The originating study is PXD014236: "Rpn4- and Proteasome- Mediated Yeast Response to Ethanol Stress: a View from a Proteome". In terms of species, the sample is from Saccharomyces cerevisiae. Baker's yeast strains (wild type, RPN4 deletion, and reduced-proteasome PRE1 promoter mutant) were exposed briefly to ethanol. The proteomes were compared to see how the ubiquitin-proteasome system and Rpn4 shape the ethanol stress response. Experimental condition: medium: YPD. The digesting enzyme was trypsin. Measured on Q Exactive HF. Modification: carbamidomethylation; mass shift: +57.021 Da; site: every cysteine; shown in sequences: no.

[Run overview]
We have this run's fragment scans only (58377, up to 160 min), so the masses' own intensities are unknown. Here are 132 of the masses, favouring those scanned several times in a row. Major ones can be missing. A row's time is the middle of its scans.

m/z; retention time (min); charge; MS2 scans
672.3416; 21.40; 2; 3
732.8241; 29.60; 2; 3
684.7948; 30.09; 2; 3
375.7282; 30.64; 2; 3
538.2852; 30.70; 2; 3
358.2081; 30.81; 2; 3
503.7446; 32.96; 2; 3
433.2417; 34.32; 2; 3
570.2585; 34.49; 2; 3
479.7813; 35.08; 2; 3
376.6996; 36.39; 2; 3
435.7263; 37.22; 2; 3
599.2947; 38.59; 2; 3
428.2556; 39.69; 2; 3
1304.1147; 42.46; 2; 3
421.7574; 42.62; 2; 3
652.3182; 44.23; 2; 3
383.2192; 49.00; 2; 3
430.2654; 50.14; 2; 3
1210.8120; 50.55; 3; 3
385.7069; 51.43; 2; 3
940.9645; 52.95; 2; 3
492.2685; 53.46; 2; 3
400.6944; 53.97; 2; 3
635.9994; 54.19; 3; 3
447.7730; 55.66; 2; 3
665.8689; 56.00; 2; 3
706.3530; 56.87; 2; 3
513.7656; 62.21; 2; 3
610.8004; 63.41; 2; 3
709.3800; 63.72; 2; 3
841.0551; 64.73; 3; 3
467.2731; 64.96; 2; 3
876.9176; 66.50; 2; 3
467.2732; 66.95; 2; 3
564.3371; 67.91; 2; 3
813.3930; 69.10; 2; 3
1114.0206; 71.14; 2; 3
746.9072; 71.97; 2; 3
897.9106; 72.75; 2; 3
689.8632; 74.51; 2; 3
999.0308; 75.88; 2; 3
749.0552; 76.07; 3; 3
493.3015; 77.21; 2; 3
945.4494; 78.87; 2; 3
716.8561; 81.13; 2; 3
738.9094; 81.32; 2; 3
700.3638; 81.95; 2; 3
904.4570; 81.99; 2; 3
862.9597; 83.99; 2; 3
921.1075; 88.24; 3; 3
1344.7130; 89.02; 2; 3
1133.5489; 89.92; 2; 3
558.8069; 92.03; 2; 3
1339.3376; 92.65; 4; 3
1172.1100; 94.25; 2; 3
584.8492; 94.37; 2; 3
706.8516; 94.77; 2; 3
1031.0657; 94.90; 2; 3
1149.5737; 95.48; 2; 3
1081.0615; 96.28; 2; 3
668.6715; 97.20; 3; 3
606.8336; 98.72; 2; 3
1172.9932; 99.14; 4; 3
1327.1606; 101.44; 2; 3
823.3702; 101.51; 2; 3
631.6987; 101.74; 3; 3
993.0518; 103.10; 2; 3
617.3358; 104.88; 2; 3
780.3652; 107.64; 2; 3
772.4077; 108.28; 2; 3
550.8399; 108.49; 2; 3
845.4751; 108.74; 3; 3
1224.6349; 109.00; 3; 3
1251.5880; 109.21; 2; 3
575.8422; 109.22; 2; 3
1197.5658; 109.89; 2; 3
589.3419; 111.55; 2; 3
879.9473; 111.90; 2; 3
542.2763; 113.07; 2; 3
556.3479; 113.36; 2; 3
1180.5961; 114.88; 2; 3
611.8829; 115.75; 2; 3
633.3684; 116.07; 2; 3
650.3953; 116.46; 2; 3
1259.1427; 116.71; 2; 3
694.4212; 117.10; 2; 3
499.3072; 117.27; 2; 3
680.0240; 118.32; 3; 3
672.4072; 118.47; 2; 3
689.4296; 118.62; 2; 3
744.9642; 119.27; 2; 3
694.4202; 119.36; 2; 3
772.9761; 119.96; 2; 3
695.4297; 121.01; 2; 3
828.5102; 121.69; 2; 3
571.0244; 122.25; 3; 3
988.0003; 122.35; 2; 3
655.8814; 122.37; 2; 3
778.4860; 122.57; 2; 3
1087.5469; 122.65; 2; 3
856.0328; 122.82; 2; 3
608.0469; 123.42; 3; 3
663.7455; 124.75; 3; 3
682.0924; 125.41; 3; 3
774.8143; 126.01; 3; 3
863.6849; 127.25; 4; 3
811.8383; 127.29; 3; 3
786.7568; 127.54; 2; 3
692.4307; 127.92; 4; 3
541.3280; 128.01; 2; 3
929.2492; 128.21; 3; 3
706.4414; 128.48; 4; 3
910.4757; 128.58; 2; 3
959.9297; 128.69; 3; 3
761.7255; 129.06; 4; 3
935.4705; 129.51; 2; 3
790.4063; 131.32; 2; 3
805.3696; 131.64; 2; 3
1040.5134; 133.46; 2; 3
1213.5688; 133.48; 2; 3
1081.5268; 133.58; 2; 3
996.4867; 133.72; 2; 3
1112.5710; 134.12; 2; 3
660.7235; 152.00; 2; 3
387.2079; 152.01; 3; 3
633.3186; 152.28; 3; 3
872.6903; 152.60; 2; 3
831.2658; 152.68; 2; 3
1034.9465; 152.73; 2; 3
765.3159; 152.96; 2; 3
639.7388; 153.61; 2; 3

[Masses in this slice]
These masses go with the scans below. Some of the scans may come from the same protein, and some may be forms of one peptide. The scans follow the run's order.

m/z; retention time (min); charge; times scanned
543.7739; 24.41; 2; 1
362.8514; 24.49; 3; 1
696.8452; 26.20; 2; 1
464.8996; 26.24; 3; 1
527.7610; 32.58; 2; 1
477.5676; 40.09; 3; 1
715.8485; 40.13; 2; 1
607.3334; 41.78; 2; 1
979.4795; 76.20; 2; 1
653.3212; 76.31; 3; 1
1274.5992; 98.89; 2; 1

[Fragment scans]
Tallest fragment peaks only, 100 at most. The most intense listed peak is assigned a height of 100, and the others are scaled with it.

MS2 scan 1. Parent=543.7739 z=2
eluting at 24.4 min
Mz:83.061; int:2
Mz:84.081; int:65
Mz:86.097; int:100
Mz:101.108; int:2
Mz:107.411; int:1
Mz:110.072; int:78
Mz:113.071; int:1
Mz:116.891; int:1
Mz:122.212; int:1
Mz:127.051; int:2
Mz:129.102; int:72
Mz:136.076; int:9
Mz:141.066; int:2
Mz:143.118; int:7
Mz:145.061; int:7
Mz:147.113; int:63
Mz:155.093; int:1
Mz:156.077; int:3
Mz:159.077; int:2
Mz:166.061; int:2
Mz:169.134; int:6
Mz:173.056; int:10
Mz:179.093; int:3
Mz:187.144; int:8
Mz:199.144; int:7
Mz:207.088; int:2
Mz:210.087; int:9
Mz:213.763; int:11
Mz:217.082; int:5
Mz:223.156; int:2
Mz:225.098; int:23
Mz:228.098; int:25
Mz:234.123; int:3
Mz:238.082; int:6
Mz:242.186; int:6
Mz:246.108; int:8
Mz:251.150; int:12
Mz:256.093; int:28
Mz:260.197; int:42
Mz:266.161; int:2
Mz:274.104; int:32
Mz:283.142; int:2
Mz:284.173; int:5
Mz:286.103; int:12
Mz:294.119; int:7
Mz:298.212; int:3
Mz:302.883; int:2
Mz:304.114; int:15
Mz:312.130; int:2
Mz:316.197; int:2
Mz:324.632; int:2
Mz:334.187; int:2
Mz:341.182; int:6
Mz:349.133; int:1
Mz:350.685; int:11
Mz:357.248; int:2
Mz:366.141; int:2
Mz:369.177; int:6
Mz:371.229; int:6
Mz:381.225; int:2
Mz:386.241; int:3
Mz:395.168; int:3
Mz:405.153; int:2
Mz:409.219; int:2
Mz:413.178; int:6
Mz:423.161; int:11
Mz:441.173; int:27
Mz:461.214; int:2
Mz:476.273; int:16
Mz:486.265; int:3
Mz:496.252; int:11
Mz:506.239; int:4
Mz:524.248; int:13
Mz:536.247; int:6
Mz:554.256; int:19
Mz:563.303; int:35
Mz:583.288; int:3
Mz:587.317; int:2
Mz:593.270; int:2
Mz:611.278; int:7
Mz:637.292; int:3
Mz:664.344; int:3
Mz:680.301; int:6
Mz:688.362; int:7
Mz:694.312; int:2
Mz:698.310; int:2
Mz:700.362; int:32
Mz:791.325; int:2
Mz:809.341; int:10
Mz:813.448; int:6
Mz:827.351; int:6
Assignments: y1 = 147.113 | y2 = 260.197 | y4 = 476.273 | y5 = 563.303 | y6 = 700.362 | y6 2+ = 350.685 | y7 = 813.448 | y9 2+ = 486.265 | b2 = 173.056 | b3 = 274.104 | b5 = 524.248 | b6 = 611.278 | b7 = 698.310 | b8 = 827.351 | y1-H2O = 129.102 | y2-H2O = 242.186 | y3-H2O = 371.229 | b3-H2O = 256.093 | b4-H2O = 369.177 | b5-H2O = 506.239 | b6-H2O = 593.270 | b7-H2O = 680.301 | b8-H2O = 809.341 | a2 = 145.061 | a3 = 246.108 | a5 = 496.252 | a6 = 583.288 | int. GT-H2O = 141.066 | int. GT = 159.077 | int. HS-H2O = 207.088 | int. SE = 217.082 | int. IH-CO = 223.156 | int. HS = 225.098 | int. IH = 251.150 | int. SSE-H2O = 286.103 | int. HSS-H2O = 294.119 | int. SSE = 304.114 | int. HSS = 312.130 | int. GTIH = 409.219 | int. HSSE = 441.173 | immonium K-NH3 = 84.081 | immonium L/I = 86.097 | immonium K = 101.108 | immonium H = 110.072
Rank 1: DGTIHSSELK
Chance of being right: 0.99

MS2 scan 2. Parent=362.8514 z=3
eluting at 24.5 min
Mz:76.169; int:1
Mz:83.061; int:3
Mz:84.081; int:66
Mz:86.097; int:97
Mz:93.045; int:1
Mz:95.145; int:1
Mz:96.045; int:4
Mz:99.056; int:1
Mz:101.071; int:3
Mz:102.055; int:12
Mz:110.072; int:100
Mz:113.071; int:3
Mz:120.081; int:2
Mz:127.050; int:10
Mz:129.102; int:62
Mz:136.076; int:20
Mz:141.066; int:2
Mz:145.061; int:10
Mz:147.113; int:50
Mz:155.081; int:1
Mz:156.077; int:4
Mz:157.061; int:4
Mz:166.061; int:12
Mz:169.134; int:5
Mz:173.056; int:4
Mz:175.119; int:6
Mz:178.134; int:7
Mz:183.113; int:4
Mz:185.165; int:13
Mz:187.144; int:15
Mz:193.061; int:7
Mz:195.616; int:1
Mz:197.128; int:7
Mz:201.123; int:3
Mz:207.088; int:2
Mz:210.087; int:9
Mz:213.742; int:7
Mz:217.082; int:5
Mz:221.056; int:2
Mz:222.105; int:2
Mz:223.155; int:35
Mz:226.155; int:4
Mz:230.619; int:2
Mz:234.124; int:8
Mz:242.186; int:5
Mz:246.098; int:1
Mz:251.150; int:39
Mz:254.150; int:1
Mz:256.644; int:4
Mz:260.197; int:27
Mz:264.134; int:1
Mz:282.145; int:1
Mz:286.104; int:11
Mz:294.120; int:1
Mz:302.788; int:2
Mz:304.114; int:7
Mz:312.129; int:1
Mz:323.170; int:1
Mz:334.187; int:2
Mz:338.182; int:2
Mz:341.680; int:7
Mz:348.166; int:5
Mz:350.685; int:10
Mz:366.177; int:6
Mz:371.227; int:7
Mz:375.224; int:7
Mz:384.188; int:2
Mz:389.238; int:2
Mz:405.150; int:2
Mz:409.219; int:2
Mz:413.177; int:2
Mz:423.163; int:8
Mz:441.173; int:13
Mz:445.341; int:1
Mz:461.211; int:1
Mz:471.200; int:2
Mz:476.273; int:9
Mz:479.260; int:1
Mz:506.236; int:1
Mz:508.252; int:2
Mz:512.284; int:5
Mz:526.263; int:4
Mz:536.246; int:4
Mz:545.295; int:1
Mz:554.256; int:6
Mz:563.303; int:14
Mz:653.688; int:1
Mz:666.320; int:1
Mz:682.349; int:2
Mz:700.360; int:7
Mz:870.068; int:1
Same neutral mass as scan 1, in a different charge state and at about the same time. Recurring here: scan 1's b2, y1, y2, y4, y5, y6 and y6 2+.
Assignments: y1 = 147.113 | y2 = 260.197 | y3 = 389.238 | y4 = 476.273 | y5 = 563.303 | y6 = 700.360 | y6 2+ = 350.685 | b2 = 173.056 | y1-H2O = 129.102 | y2-H2O = 242.186 | y3-H2O = 371.227 | y5-H2O = 545.295 | y6-H2O = 682.349 | y6-H2O 2+ = 341.680 | b5-H2O = 506.236 | a2 = 145.061 | int. SE = 217.082 | int. IH-CO = 223.155 | int. IH = 251.150 | int. SSE-H2O = 286.104 | int. HSS-H2O = 294.120 | int. SSE = 304.114 | int. HSS = 312.129 | int. IHS = 338.182 | int. GTIH = 409.219 | int. HSSE = 441.173 | immonium K-NH3 = 84.081 | immonium L/I = 86.097 | immonium E = 102.055 | immonium H = 110.072
Rank 1: DGTIHSSELK
Chance of being right: 0.99

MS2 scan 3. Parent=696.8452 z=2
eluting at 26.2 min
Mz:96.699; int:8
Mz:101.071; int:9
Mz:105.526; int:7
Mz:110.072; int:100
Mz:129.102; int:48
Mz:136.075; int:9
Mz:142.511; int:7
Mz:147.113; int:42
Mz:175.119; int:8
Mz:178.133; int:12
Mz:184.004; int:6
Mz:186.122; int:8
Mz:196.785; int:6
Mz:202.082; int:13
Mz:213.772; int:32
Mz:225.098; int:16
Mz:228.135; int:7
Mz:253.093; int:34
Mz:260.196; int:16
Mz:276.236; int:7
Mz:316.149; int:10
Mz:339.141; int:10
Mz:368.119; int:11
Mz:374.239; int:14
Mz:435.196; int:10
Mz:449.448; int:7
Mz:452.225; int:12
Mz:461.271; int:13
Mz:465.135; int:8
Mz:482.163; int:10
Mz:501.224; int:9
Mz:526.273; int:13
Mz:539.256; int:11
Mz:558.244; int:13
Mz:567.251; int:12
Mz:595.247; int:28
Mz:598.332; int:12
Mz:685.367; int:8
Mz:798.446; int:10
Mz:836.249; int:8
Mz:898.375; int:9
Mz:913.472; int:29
Assignments: y1 = 147.113 | y2 = 260.196 | y3 = 374.239 | y4 = 461.271 | y5 = 598.332 | y6 = 685.367 | y7 = 798.446 | y8 = 913.472 | b2 = 228.135 | b5 = 595.247 | b10 2+ = 567.251 | y1-H2O = 129.102 | b9-H2O 2+ = 501.224 | b10-H2O 2+ = 558.244 | int. SN = 202.082 | int. SH = 225.098 | int. DH = 253.093 | int. DLS = 316.149 | int. HSN = 339.141 | int. DHD = 368.119 | int. HSNL = 452.225 | int. NDHD = 482.163 | immonium H = 110.072
Rank 1: INDHDLSHSNLK
Chance of being right: 0.99

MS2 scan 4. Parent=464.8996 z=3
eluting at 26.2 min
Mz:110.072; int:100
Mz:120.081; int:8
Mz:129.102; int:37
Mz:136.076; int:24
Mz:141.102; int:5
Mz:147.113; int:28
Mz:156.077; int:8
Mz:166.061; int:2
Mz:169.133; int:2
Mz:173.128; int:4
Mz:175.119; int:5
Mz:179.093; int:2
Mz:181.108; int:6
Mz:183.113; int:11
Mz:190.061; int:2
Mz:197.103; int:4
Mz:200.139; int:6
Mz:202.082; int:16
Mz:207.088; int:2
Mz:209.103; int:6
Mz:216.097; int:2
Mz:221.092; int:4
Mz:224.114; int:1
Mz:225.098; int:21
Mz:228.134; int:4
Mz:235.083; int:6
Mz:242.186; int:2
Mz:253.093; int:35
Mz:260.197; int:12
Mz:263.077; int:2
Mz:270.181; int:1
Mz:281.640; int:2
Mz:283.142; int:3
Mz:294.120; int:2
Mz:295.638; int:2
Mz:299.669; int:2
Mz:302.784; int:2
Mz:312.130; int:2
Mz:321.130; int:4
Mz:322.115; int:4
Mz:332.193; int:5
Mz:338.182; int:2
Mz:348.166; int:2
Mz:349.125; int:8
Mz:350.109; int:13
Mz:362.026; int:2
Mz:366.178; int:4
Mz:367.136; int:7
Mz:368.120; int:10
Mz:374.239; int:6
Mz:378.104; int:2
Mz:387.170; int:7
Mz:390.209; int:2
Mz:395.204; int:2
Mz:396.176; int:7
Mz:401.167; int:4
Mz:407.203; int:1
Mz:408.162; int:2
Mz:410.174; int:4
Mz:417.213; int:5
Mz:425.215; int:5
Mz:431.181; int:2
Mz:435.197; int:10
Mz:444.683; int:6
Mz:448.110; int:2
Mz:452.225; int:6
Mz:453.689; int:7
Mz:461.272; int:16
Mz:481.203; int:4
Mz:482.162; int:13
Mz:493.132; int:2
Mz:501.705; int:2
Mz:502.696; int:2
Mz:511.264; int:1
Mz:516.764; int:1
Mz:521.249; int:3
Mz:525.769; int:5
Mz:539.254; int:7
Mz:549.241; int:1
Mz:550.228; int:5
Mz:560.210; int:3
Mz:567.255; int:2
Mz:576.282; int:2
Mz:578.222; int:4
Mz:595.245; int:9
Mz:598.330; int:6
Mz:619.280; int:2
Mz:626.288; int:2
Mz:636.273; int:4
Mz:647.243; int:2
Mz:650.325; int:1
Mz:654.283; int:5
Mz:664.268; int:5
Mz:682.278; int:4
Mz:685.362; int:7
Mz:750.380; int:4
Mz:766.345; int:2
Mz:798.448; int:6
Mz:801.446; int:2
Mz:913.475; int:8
Same neutral mass as scan 3, in a different charge state and at about the same time. Recurring here: scan 3's y1, y2, y3, y4, y5, y6, y7 and y8.
Assignments: y1 = 147.113 | y2 = 260.197 | y3 = 374.239 | y4 = 461.272 | y5 = 598.330 | y5 2+ = 299.669 | y6 = 685.362 | y7 = 798.448 | y8 = 913.475 | y9 2+ = 525.769 | b2 = 228.134 | b5 = 595.245 | b10 2+ = 567.255 | y1-H2O = 129.102 | y2-H2O = 242.186 | y9-H2O 2+ = 516.764 | b5-NH3 = 578.222 | a2 = 200.139 | int. SHS-H2O = 294.120 | int. SHS = 312.130 | int. LSH = 338.182 | int. HDL = 366.178 | int. NDH = 367.136 | int. DHD = 368.120 | int. LSHS = 425.215 | int. HSNL = 452.225 | int. DHDL = 481.203 | int. NDHD = 482.162 | immonium H = 110.072
Rank 1: INDHDLSHSNLK
Chance of being right: 0.99

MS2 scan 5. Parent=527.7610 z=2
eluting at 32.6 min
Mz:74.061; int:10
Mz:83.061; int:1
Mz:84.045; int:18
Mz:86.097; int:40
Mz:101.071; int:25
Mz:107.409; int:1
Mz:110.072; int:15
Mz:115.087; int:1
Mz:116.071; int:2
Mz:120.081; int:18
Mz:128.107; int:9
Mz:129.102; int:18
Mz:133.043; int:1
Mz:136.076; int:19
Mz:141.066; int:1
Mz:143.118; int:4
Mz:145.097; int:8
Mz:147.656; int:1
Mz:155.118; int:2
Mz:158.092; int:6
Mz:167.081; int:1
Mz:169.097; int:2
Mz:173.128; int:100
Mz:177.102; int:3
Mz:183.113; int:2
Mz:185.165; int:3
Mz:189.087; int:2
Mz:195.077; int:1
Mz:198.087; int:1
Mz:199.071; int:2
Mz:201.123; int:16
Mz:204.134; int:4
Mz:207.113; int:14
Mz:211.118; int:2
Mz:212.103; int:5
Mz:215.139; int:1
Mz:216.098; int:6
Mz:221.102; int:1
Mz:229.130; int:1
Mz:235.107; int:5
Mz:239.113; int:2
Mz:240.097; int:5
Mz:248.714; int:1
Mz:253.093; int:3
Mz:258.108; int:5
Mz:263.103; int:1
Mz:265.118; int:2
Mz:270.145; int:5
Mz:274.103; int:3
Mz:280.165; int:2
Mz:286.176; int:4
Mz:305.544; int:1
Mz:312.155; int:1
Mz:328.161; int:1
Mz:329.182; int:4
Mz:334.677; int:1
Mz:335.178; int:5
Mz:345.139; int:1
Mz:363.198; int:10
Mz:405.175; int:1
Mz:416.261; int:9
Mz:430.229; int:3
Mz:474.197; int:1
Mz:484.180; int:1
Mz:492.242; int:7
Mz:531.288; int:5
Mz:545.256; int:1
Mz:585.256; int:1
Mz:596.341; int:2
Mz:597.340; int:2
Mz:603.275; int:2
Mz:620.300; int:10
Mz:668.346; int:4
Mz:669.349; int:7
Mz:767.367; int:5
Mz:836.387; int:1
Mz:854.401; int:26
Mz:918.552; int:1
Assignments: y3 = 363.198 | y4 = 492.242 | y5 = 620.300 | y6 = 767.367 | y7 = 854.401 | b2 = 201.123 | y1-NH3 = 158.092 | y5-NH3 = 603.275 | y7-H2O = 836.387 | b2-H2O = 183.113 | b3-H2O = 270.145 | a1 = 74.061 | a2 = 173.128 | int. ST = 189.087 | int. SF-CO = 207.113 | int. SF = 235.107 | int. QE-H2O = 240.097 | int. QE = 258.108 | int. QES = 345.139 | int. FQE = 405.175 | immonium E-H2O = 84.045 | immonium Q = 101.071 | immonium F = 120.081
Rank 1: TVSFQESTR
Chance of being right: 0.99

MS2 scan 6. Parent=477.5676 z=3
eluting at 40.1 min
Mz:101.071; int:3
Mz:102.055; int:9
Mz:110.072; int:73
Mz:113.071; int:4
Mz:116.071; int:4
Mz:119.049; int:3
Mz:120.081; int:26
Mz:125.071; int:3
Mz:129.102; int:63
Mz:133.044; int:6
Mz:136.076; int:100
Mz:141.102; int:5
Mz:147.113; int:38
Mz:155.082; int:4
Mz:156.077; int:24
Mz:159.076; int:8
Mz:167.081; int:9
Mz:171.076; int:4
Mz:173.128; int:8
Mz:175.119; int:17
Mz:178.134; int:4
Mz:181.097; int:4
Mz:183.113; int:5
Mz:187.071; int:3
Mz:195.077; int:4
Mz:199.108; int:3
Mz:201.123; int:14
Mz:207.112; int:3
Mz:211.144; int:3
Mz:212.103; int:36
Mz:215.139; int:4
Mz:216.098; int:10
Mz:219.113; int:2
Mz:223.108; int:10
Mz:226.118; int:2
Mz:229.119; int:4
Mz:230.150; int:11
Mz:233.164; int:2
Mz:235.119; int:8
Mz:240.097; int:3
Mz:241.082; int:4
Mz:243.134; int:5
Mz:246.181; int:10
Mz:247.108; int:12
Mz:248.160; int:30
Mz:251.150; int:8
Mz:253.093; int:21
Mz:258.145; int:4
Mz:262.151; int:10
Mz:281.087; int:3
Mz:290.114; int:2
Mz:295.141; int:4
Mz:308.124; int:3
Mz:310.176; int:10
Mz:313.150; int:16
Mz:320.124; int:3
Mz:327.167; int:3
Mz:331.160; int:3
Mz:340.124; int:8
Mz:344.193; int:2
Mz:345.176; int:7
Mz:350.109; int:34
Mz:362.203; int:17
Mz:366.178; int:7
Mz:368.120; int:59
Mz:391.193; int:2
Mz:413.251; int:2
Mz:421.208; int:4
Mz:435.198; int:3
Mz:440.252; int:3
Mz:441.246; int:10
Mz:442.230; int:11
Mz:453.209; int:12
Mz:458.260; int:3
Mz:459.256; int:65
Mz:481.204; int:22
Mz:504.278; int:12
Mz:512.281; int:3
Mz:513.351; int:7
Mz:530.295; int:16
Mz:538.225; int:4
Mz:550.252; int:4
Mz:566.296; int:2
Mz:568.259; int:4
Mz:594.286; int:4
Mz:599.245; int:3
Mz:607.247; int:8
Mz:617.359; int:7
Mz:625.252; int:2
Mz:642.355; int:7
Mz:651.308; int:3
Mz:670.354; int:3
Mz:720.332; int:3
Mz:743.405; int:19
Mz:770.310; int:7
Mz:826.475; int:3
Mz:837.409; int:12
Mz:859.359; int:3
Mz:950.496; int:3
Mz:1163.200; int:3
Assignments: y1 = 147.113 | y2 = 248.160 | y3 = 362.203 | y4 = 459.256 | y5 = 530.295 | y8 = 837.409 | y9 = 950.496 | b2 = 229.119 | b4 = 481.204 | b5 = 594.286 | b6 = 651.308 | y1-H2O = 129.102 | y2-H2O = 230.150 | y2-NH3 2+ = 116.071 | y3-H2O = 344.193 | y3-NH3 = 345.176 | y4-H2O = 441.246 | y4-NH3 = 442.230 | y5-H2O = 512.281 | b7-H2O = 720.332 | a2 = 201.123 | a4 = 453.209 | a5 = 566.296 | int. PN = 212.103 | int. NT = 216.098 | int. HL = 251.150 | int. DH = 253.093 | int. LGS = 258.145 | int. GSY-H2O = 290.114 | int. PNT-H2O = 295.141 | int. GSY = 308.124 | int. PNT = 313.150 | int. DHL = 366.178 | int. DDH = 368.120 | int. LGSY = 421.208 | immonium H = 110.072 | immonium Y = 136.076
Rank 1: IDDHLGSYAPNTK
Chance of being right: 0.99

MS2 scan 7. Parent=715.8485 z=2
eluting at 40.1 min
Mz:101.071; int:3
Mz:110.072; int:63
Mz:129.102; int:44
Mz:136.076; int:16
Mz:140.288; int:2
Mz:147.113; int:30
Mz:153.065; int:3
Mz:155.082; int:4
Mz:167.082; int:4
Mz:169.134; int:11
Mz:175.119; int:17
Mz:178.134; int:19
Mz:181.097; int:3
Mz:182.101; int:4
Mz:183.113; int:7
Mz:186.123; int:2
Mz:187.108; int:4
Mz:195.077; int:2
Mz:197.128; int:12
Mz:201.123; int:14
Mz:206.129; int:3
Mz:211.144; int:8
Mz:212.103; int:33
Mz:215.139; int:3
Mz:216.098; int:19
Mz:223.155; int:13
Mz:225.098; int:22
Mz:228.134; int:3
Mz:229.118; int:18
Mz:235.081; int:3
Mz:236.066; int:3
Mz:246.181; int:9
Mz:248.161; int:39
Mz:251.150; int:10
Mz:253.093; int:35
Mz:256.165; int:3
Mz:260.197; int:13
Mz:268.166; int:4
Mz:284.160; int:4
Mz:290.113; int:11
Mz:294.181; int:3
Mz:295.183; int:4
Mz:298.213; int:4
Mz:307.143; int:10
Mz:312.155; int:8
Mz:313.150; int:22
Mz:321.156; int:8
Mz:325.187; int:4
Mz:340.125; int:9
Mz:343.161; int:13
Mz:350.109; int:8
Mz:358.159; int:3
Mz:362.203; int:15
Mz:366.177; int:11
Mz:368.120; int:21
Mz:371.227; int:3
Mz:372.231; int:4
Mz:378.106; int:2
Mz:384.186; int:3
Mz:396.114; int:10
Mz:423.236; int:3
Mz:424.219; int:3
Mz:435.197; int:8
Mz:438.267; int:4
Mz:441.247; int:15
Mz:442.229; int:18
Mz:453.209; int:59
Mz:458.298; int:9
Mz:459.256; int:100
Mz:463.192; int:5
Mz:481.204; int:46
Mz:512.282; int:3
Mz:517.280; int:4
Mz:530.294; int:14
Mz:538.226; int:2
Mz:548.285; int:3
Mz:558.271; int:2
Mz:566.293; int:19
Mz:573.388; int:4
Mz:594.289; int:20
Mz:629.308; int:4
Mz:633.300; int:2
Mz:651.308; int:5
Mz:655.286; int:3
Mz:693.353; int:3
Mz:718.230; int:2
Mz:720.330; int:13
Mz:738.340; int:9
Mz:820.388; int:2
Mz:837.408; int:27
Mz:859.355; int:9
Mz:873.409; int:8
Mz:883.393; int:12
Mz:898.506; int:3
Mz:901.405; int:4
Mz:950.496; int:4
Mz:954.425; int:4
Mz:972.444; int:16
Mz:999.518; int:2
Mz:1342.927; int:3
Same neutral mass as scan 6, at another charge and at about the same time. The peaks in common include that scan's b6, y1, y2, y3, y4, y5, y8 and y9.
Assignments: y1 = 147.113 | y2 = 248.161 | y3 = 362.203 | y4 = 459.256 | y5 = 530.294 | y6 = 693.353 | y8 = 837.408 | y9 = 950.496 | b2 = 229.118 | b4 = 481.204 | b5 = 594.289 | b6 = 651.308 | b7 = 738.340 | b8 = 901.405 | b9 = 972.444 | y1-H2O = 129.102 | y4-H2O = 441.247 | y4-NH3 = 442.229 | y5-H2O = 512.282 | y8-NH3 = 820.388 | b4-H2O = 463.192 | b6-H2O = 633.300 | b7-H2O = 720.330 | b8-H2O = 883.393 | b9-H2O = 954.425 | a2 = 201.123 | a4 = 453.209 | a5 = 566.293 | a8 = 873.409 | int. PN = 212.103 | int. NT = 216.098 | int. HL-CO = 223.155 | int. DH-CO = 225.098 | int. HL = 251.150 | int. DH = 253.093 | int. PNT = 313.150 | int. DHL = 366.177 | int. DDH = 368.120 | int. APNT = 384.186 | immonium H = 110.072 | immonium Y = 136.076
Rank 1: IDDHLGSYAPNTK
Chance of being right: 0.99

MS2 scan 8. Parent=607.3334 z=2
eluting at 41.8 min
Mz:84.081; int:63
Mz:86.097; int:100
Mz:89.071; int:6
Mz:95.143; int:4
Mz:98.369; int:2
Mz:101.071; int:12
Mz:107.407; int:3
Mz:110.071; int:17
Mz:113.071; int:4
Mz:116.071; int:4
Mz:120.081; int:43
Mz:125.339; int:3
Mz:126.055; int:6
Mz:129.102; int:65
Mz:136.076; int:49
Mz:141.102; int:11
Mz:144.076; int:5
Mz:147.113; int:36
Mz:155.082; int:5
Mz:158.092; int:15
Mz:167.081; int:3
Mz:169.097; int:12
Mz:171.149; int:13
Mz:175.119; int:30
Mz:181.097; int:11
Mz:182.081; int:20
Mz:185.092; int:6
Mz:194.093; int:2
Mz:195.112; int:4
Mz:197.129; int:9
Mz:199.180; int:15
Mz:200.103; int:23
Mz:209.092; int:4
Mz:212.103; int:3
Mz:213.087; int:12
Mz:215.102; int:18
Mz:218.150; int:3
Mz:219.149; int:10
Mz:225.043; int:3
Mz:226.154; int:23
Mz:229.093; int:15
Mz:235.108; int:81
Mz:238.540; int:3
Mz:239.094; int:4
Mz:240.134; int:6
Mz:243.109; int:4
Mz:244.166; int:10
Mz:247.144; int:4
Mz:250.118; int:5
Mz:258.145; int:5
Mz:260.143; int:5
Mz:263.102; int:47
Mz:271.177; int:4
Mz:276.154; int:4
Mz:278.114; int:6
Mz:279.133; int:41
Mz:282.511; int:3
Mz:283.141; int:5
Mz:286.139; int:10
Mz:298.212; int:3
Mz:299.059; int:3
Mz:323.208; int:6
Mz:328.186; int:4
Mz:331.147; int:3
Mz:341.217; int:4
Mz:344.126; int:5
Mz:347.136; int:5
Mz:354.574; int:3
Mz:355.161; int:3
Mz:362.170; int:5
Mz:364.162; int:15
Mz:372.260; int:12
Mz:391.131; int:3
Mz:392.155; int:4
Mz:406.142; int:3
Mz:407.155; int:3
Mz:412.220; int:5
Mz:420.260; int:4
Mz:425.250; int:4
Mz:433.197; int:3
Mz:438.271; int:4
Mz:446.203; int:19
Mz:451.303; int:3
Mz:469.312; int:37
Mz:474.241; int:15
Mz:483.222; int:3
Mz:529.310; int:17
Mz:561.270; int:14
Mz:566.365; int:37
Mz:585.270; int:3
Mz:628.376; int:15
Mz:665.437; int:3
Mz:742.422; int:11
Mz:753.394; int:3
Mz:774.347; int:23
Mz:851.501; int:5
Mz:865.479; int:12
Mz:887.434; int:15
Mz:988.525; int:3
Assignments: none
Rank 1: no confident match

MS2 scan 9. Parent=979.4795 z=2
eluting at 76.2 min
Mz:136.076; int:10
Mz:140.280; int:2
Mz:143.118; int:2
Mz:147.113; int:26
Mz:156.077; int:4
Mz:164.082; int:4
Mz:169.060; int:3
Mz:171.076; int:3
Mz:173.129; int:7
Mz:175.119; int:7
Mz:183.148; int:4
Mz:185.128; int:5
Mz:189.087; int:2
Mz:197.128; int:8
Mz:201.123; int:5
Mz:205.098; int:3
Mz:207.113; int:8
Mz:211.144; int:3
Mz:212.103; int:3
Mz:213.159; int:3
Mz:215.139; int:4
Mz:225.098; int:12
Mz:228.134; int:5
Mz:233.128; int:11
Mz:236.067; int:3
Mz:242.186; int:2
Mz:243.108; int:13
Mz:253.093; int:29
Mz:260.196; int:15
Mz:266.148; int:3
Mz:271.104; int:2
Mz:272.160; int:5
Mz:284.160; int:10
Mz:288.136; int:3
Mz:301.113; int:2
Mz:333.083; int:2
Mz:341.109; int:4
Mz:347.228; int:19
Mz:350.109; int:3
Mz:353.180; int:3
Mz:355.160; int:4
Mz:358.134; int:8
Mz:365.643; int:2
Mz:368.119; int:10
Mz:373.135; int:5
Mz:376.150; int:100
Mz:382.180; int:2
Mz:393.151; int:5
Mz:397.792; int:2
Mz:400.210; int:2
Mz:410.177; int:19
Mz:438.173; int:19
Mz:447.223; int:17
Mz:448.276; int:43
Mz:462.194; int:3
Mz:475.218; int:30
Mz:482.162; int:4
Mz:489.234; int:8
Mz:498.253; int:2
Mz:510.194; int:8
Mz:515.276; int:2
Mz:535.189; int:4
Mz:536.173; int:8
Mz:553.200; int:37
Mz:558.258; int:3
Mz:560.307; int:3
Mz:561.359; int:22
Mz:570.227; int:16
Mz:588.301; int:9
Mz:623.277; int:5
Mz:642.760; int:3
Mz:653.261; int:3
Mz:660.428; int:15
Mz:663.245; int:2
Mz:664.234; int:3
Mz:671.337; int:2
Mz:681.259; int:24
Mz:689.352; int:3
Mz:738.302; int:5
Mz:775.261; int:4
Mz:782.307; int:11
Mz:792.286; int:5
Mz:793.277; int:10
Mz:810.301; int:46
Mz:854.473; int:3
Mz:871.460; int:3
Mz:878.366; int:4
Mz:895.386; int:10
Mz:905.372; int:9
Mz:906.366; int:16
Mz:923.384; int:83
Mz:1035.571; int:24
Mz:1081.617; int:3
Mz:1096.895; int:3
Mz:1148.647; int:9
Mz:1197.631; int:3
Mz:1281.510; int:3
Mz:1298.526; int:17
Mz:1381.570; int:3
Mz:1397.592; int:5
Assignments: y1 = 147.113 | y2 = 260.196 | y3 = 347.228 | y4 = 448.276 | y5 = 561.359 | y6 = 660.428 | y9 = 1035.571 | y10 = 1148.647 | b3 = 301.113 | b4 = 438.173 | b5 = 553.200 | b6 = 681.259 | b7 = 810.301 | b8 = 923.384 | b8 2+ = 462.194 | b11 = 1298.526 | b12 = 1397.592 | y2-H2O = 242.186 | b2-NH3 = 169.060 | b5-H2O = 535.189 | b5-NH3 = 536.173 | b6-H2O = 663.245 | b6-NH3 = 664.234 | b7-H2O = 792.286 | b7-NH3 = 793.277 | b8-H2O = 905.372 | b8-NH3 = 906.366 | b11-NH3 = 1281.510 | a4 = 410.177 | a6 = 653.261 | a7 = 782.307 | a8 = 895.386 | int. TS-H2O = 171.076 | int. SL-CO = 173.129 | int. LP-CO = 183.148 | int. TS = 189.087 | int. IT-H2O = 197.128 | int. SL = 201.123 | int. LP = 211.144 | int. VI = 213.159 | int. IT = 215.139 | int. DH-CO = 225.098 | int. DH = 253.093 | int. DHD = 368.119 | int. DQE = 373.135 | int. PYD = 376.150 | int. PYDV = 475.218 | int. NDHD = 482.162 | int. LPYD = 489.234 | int. HDQE = 510.194 | int. PYDVI = 588.301 | int. PYDVIT = 689.352 | immonium Y = 136.076
Rank 1: ANDHDQELPYDVITSLK
Chance of being right: 0.99

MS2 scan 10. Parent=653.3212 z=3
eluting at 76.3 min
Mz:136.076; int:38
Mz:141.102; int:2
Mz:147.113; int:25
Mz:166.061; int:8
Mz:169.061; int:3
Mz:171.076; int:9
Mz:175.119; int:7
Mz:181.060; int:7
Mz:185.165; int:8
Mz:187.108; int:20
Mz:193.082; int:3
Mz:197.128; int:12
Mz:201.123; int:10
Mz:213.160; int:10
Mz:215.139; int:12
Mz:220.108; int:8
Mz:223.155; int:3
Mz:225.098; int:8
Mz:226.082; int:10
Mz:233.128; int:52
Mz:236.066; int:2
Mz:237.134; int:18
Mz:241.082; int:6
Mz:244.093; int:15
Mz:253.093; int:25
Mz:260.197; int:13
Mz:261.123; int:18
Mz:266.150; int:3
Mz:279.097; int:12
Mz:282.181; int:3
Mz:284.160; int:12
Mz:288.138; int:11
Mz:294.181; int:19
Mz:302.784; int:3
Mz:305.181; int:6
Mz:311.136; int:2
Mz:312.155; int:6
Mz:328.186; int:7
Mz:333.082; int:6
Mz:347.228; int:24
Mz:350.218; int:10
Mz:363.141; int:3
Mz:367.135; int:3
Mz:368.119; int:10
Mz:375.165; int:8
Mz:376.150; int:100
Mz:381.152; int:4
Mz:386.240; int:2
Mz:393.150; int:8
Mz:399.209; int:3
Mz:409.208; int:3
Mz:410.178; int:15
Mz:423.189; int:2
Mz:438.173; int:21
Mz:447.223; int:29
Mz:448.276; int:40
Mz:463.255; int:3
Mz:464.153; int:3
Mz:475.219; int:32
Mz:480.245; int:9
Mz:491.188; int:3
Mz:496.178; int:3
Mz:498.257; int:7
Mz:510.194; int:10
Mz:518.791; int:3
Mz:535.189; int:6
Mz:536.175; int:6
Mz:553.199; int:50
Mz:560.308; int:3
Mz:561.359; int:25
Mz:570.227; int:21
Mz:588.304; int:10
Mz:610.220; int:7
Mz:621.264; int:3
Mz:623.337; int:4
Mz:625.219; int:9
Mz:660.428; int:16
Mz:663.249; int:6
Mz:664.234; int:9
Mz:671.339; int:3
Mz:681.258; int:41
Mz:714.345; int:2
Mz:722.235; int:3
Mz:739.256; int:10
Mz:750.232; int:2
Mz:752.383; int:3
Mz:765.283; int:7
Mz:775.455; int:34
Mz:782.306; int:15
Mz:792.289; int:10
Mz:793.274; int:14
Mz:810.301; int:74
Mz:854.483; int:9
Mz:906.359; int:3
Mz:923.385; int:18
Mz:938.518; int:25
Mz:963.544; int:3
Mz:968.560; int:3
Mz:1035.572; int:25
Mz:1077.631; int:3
Same neutral mass as scan 9, in a different charge state and at about the same time. Recurring here: scan 9's b8, y1, y2, y3, y4, y5, y6 and y9.
Assignments: y1 = 147.113 | y2 = 260.197 | y3 = 347.228 | y4 = 448.276 | y5 = 561.359 | y6 = 660.428 | y7 = 775.455 | y8 = 938.518 | y9 = 1035.572 | b4 = 438.173 | b5 = 553.199 | b6 = 681.258 | b7 = 810.301 | b8 = 923.385 | y13-NH3 2+ = 752.383 | b2-NH3 = 169.061 | b5-H2O = 535.189 | b5-NH3 = 536.175 | b6-H2O = 663.249 | b6-NH3 = 664.234 | b7-H2O = 792.289 | b7-NH3 = 793.274 | b8-NH3 = 906.359 | a4 = 410.178 | a7 = 782.306 | int. VI-CO = 185.165 | int. IT-H2O = 197.128 | int. SL = 201.123 | int. VI = 213.160 | int. IT = 215.139 | int. DH-CO = 225.098 | int. PY-CO = 233.128 | int. DQ = 244.093 | int. DH = 253.093 | int. PY = 261.123 | int. YD = 279.097 | int. DVI = 328.186 | int. NDH = 367.135 | int. DHD = 368.119 | int. PYD = 376.150 | int. HDQ = 381.152 | int. PYDV = 475.219 | int. DHDQ = 496.178 | int. HDQE = 510.194 | int. PYDVI = 588.304 | immonium Y = 136.076
Rank 1: ANDHDQELPYDVITSLK
Chance of being right: 0.99

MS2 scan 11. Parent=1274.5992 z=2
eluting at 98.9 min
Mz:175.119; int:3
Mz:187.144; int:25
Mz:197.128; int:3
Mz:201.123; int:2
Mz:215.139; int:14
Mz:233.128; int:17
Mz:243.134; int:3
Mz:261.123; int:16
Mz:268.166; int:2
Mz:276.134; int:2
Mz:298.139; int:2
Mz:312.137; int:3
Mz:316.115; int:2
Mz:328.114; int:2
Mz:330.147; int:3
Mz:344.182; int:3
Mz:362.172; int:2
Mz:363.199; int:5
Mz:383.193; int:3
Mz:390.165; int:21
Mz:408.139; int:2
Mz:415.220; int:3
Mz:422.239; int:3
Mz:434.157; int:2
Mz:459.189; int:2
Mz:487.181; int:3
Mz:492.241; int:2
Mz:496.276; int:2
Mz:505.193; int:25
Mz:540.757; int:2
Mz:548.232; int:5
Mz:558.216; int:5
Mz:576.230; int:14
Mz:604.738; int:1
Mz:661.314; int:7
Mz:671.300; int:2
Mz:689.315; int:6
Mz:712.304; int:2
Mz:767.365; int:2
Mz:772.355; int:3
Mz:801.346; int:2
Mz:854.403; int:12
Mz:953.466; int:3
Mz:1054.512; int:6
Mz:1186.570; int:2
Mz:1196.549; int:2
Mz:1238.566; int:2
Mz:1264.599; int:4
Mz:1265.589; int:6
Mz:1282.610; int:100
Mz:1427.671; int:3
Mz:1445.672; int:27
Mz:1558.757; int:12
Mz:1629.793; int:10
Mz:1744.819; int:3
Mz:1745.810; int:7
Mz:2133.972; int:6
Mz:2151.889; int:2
Compared with scan 5, the neutral mass is about 1493.68 Da heavier. The peaks in common include that scan's y3, y4, y6 and y7.
Assignments: y1 = 175.119 | y3 = 363.199 | y4 = 492.241 | y6 = 767.365 | y7 = 854.403 | y8 = 953.466 | y9 = 1054.512 | y11 = 1282.610 | y12 = 1445.672 | y13 = 1558.757 | y14 = 1629.793 | y15 = 1744.819 | y18 = 2133.972 | b2 = 215.139 | b3 = 344.182 | b4 = 415.220 | y11-H2O = 1264.599 | y12-H2O = 1427.671 | b2-H2O = 197.128 | a2 = 187.144 | precursor-H2O 2+ = 1265.589 | int. TV = 201.123 | int. PY-CO = 233.128 | int. IE = 243.134 | int. PY = 261.123 | int. FQ = 276.134 | int. EAP = 298.139 | int. PMT-H2O = 312.137 | int. EDA = 316.115 | int. PMT = 330.147 | int. PYE = 390.165 | int. YED = 408.139 | int. PYED = 505.193 | int. PYEDA = 576.230 | int. PYEDAL = 689.315
Rank 1: TIEAPYEDALYPMTVSFQESTR
Chance of being right: 0.99

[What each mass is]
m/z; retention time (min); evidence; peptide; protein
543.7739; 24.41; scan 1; DGTIHSSELK; RET2
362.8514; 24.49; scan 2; DGTIHSSELK; RET2
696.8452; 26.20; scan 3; INDHDLSHSNLK; RET2
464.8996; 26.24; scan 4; INDHDLSHSNLK; RET2
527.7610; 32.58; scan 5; TVSFQESTR; RET2
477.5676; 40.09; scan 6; IDDHLGSYAPNTK; RDI1
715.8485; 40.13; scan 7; IDDHLGSYAPNTK; RDI1
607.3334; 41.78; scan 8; not assigned; -
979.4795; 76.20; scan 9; ANDHDQELPYDVITSLK; RET2
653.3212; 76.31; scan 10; ANDHDQELPYDVITSLK; RET2
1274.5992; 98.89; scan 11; TIEAPYEDALYPMTVSFQESTR; RET2

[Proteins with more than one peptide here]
- Scans 1, 2, 3, 4, 5, 9, 10 and 11: 5 peptides of Coatomer subunit delta (RET2, P43621). These scans cover residues 306-315, 322-333, 484-505 and 523-539 of its 546 residues.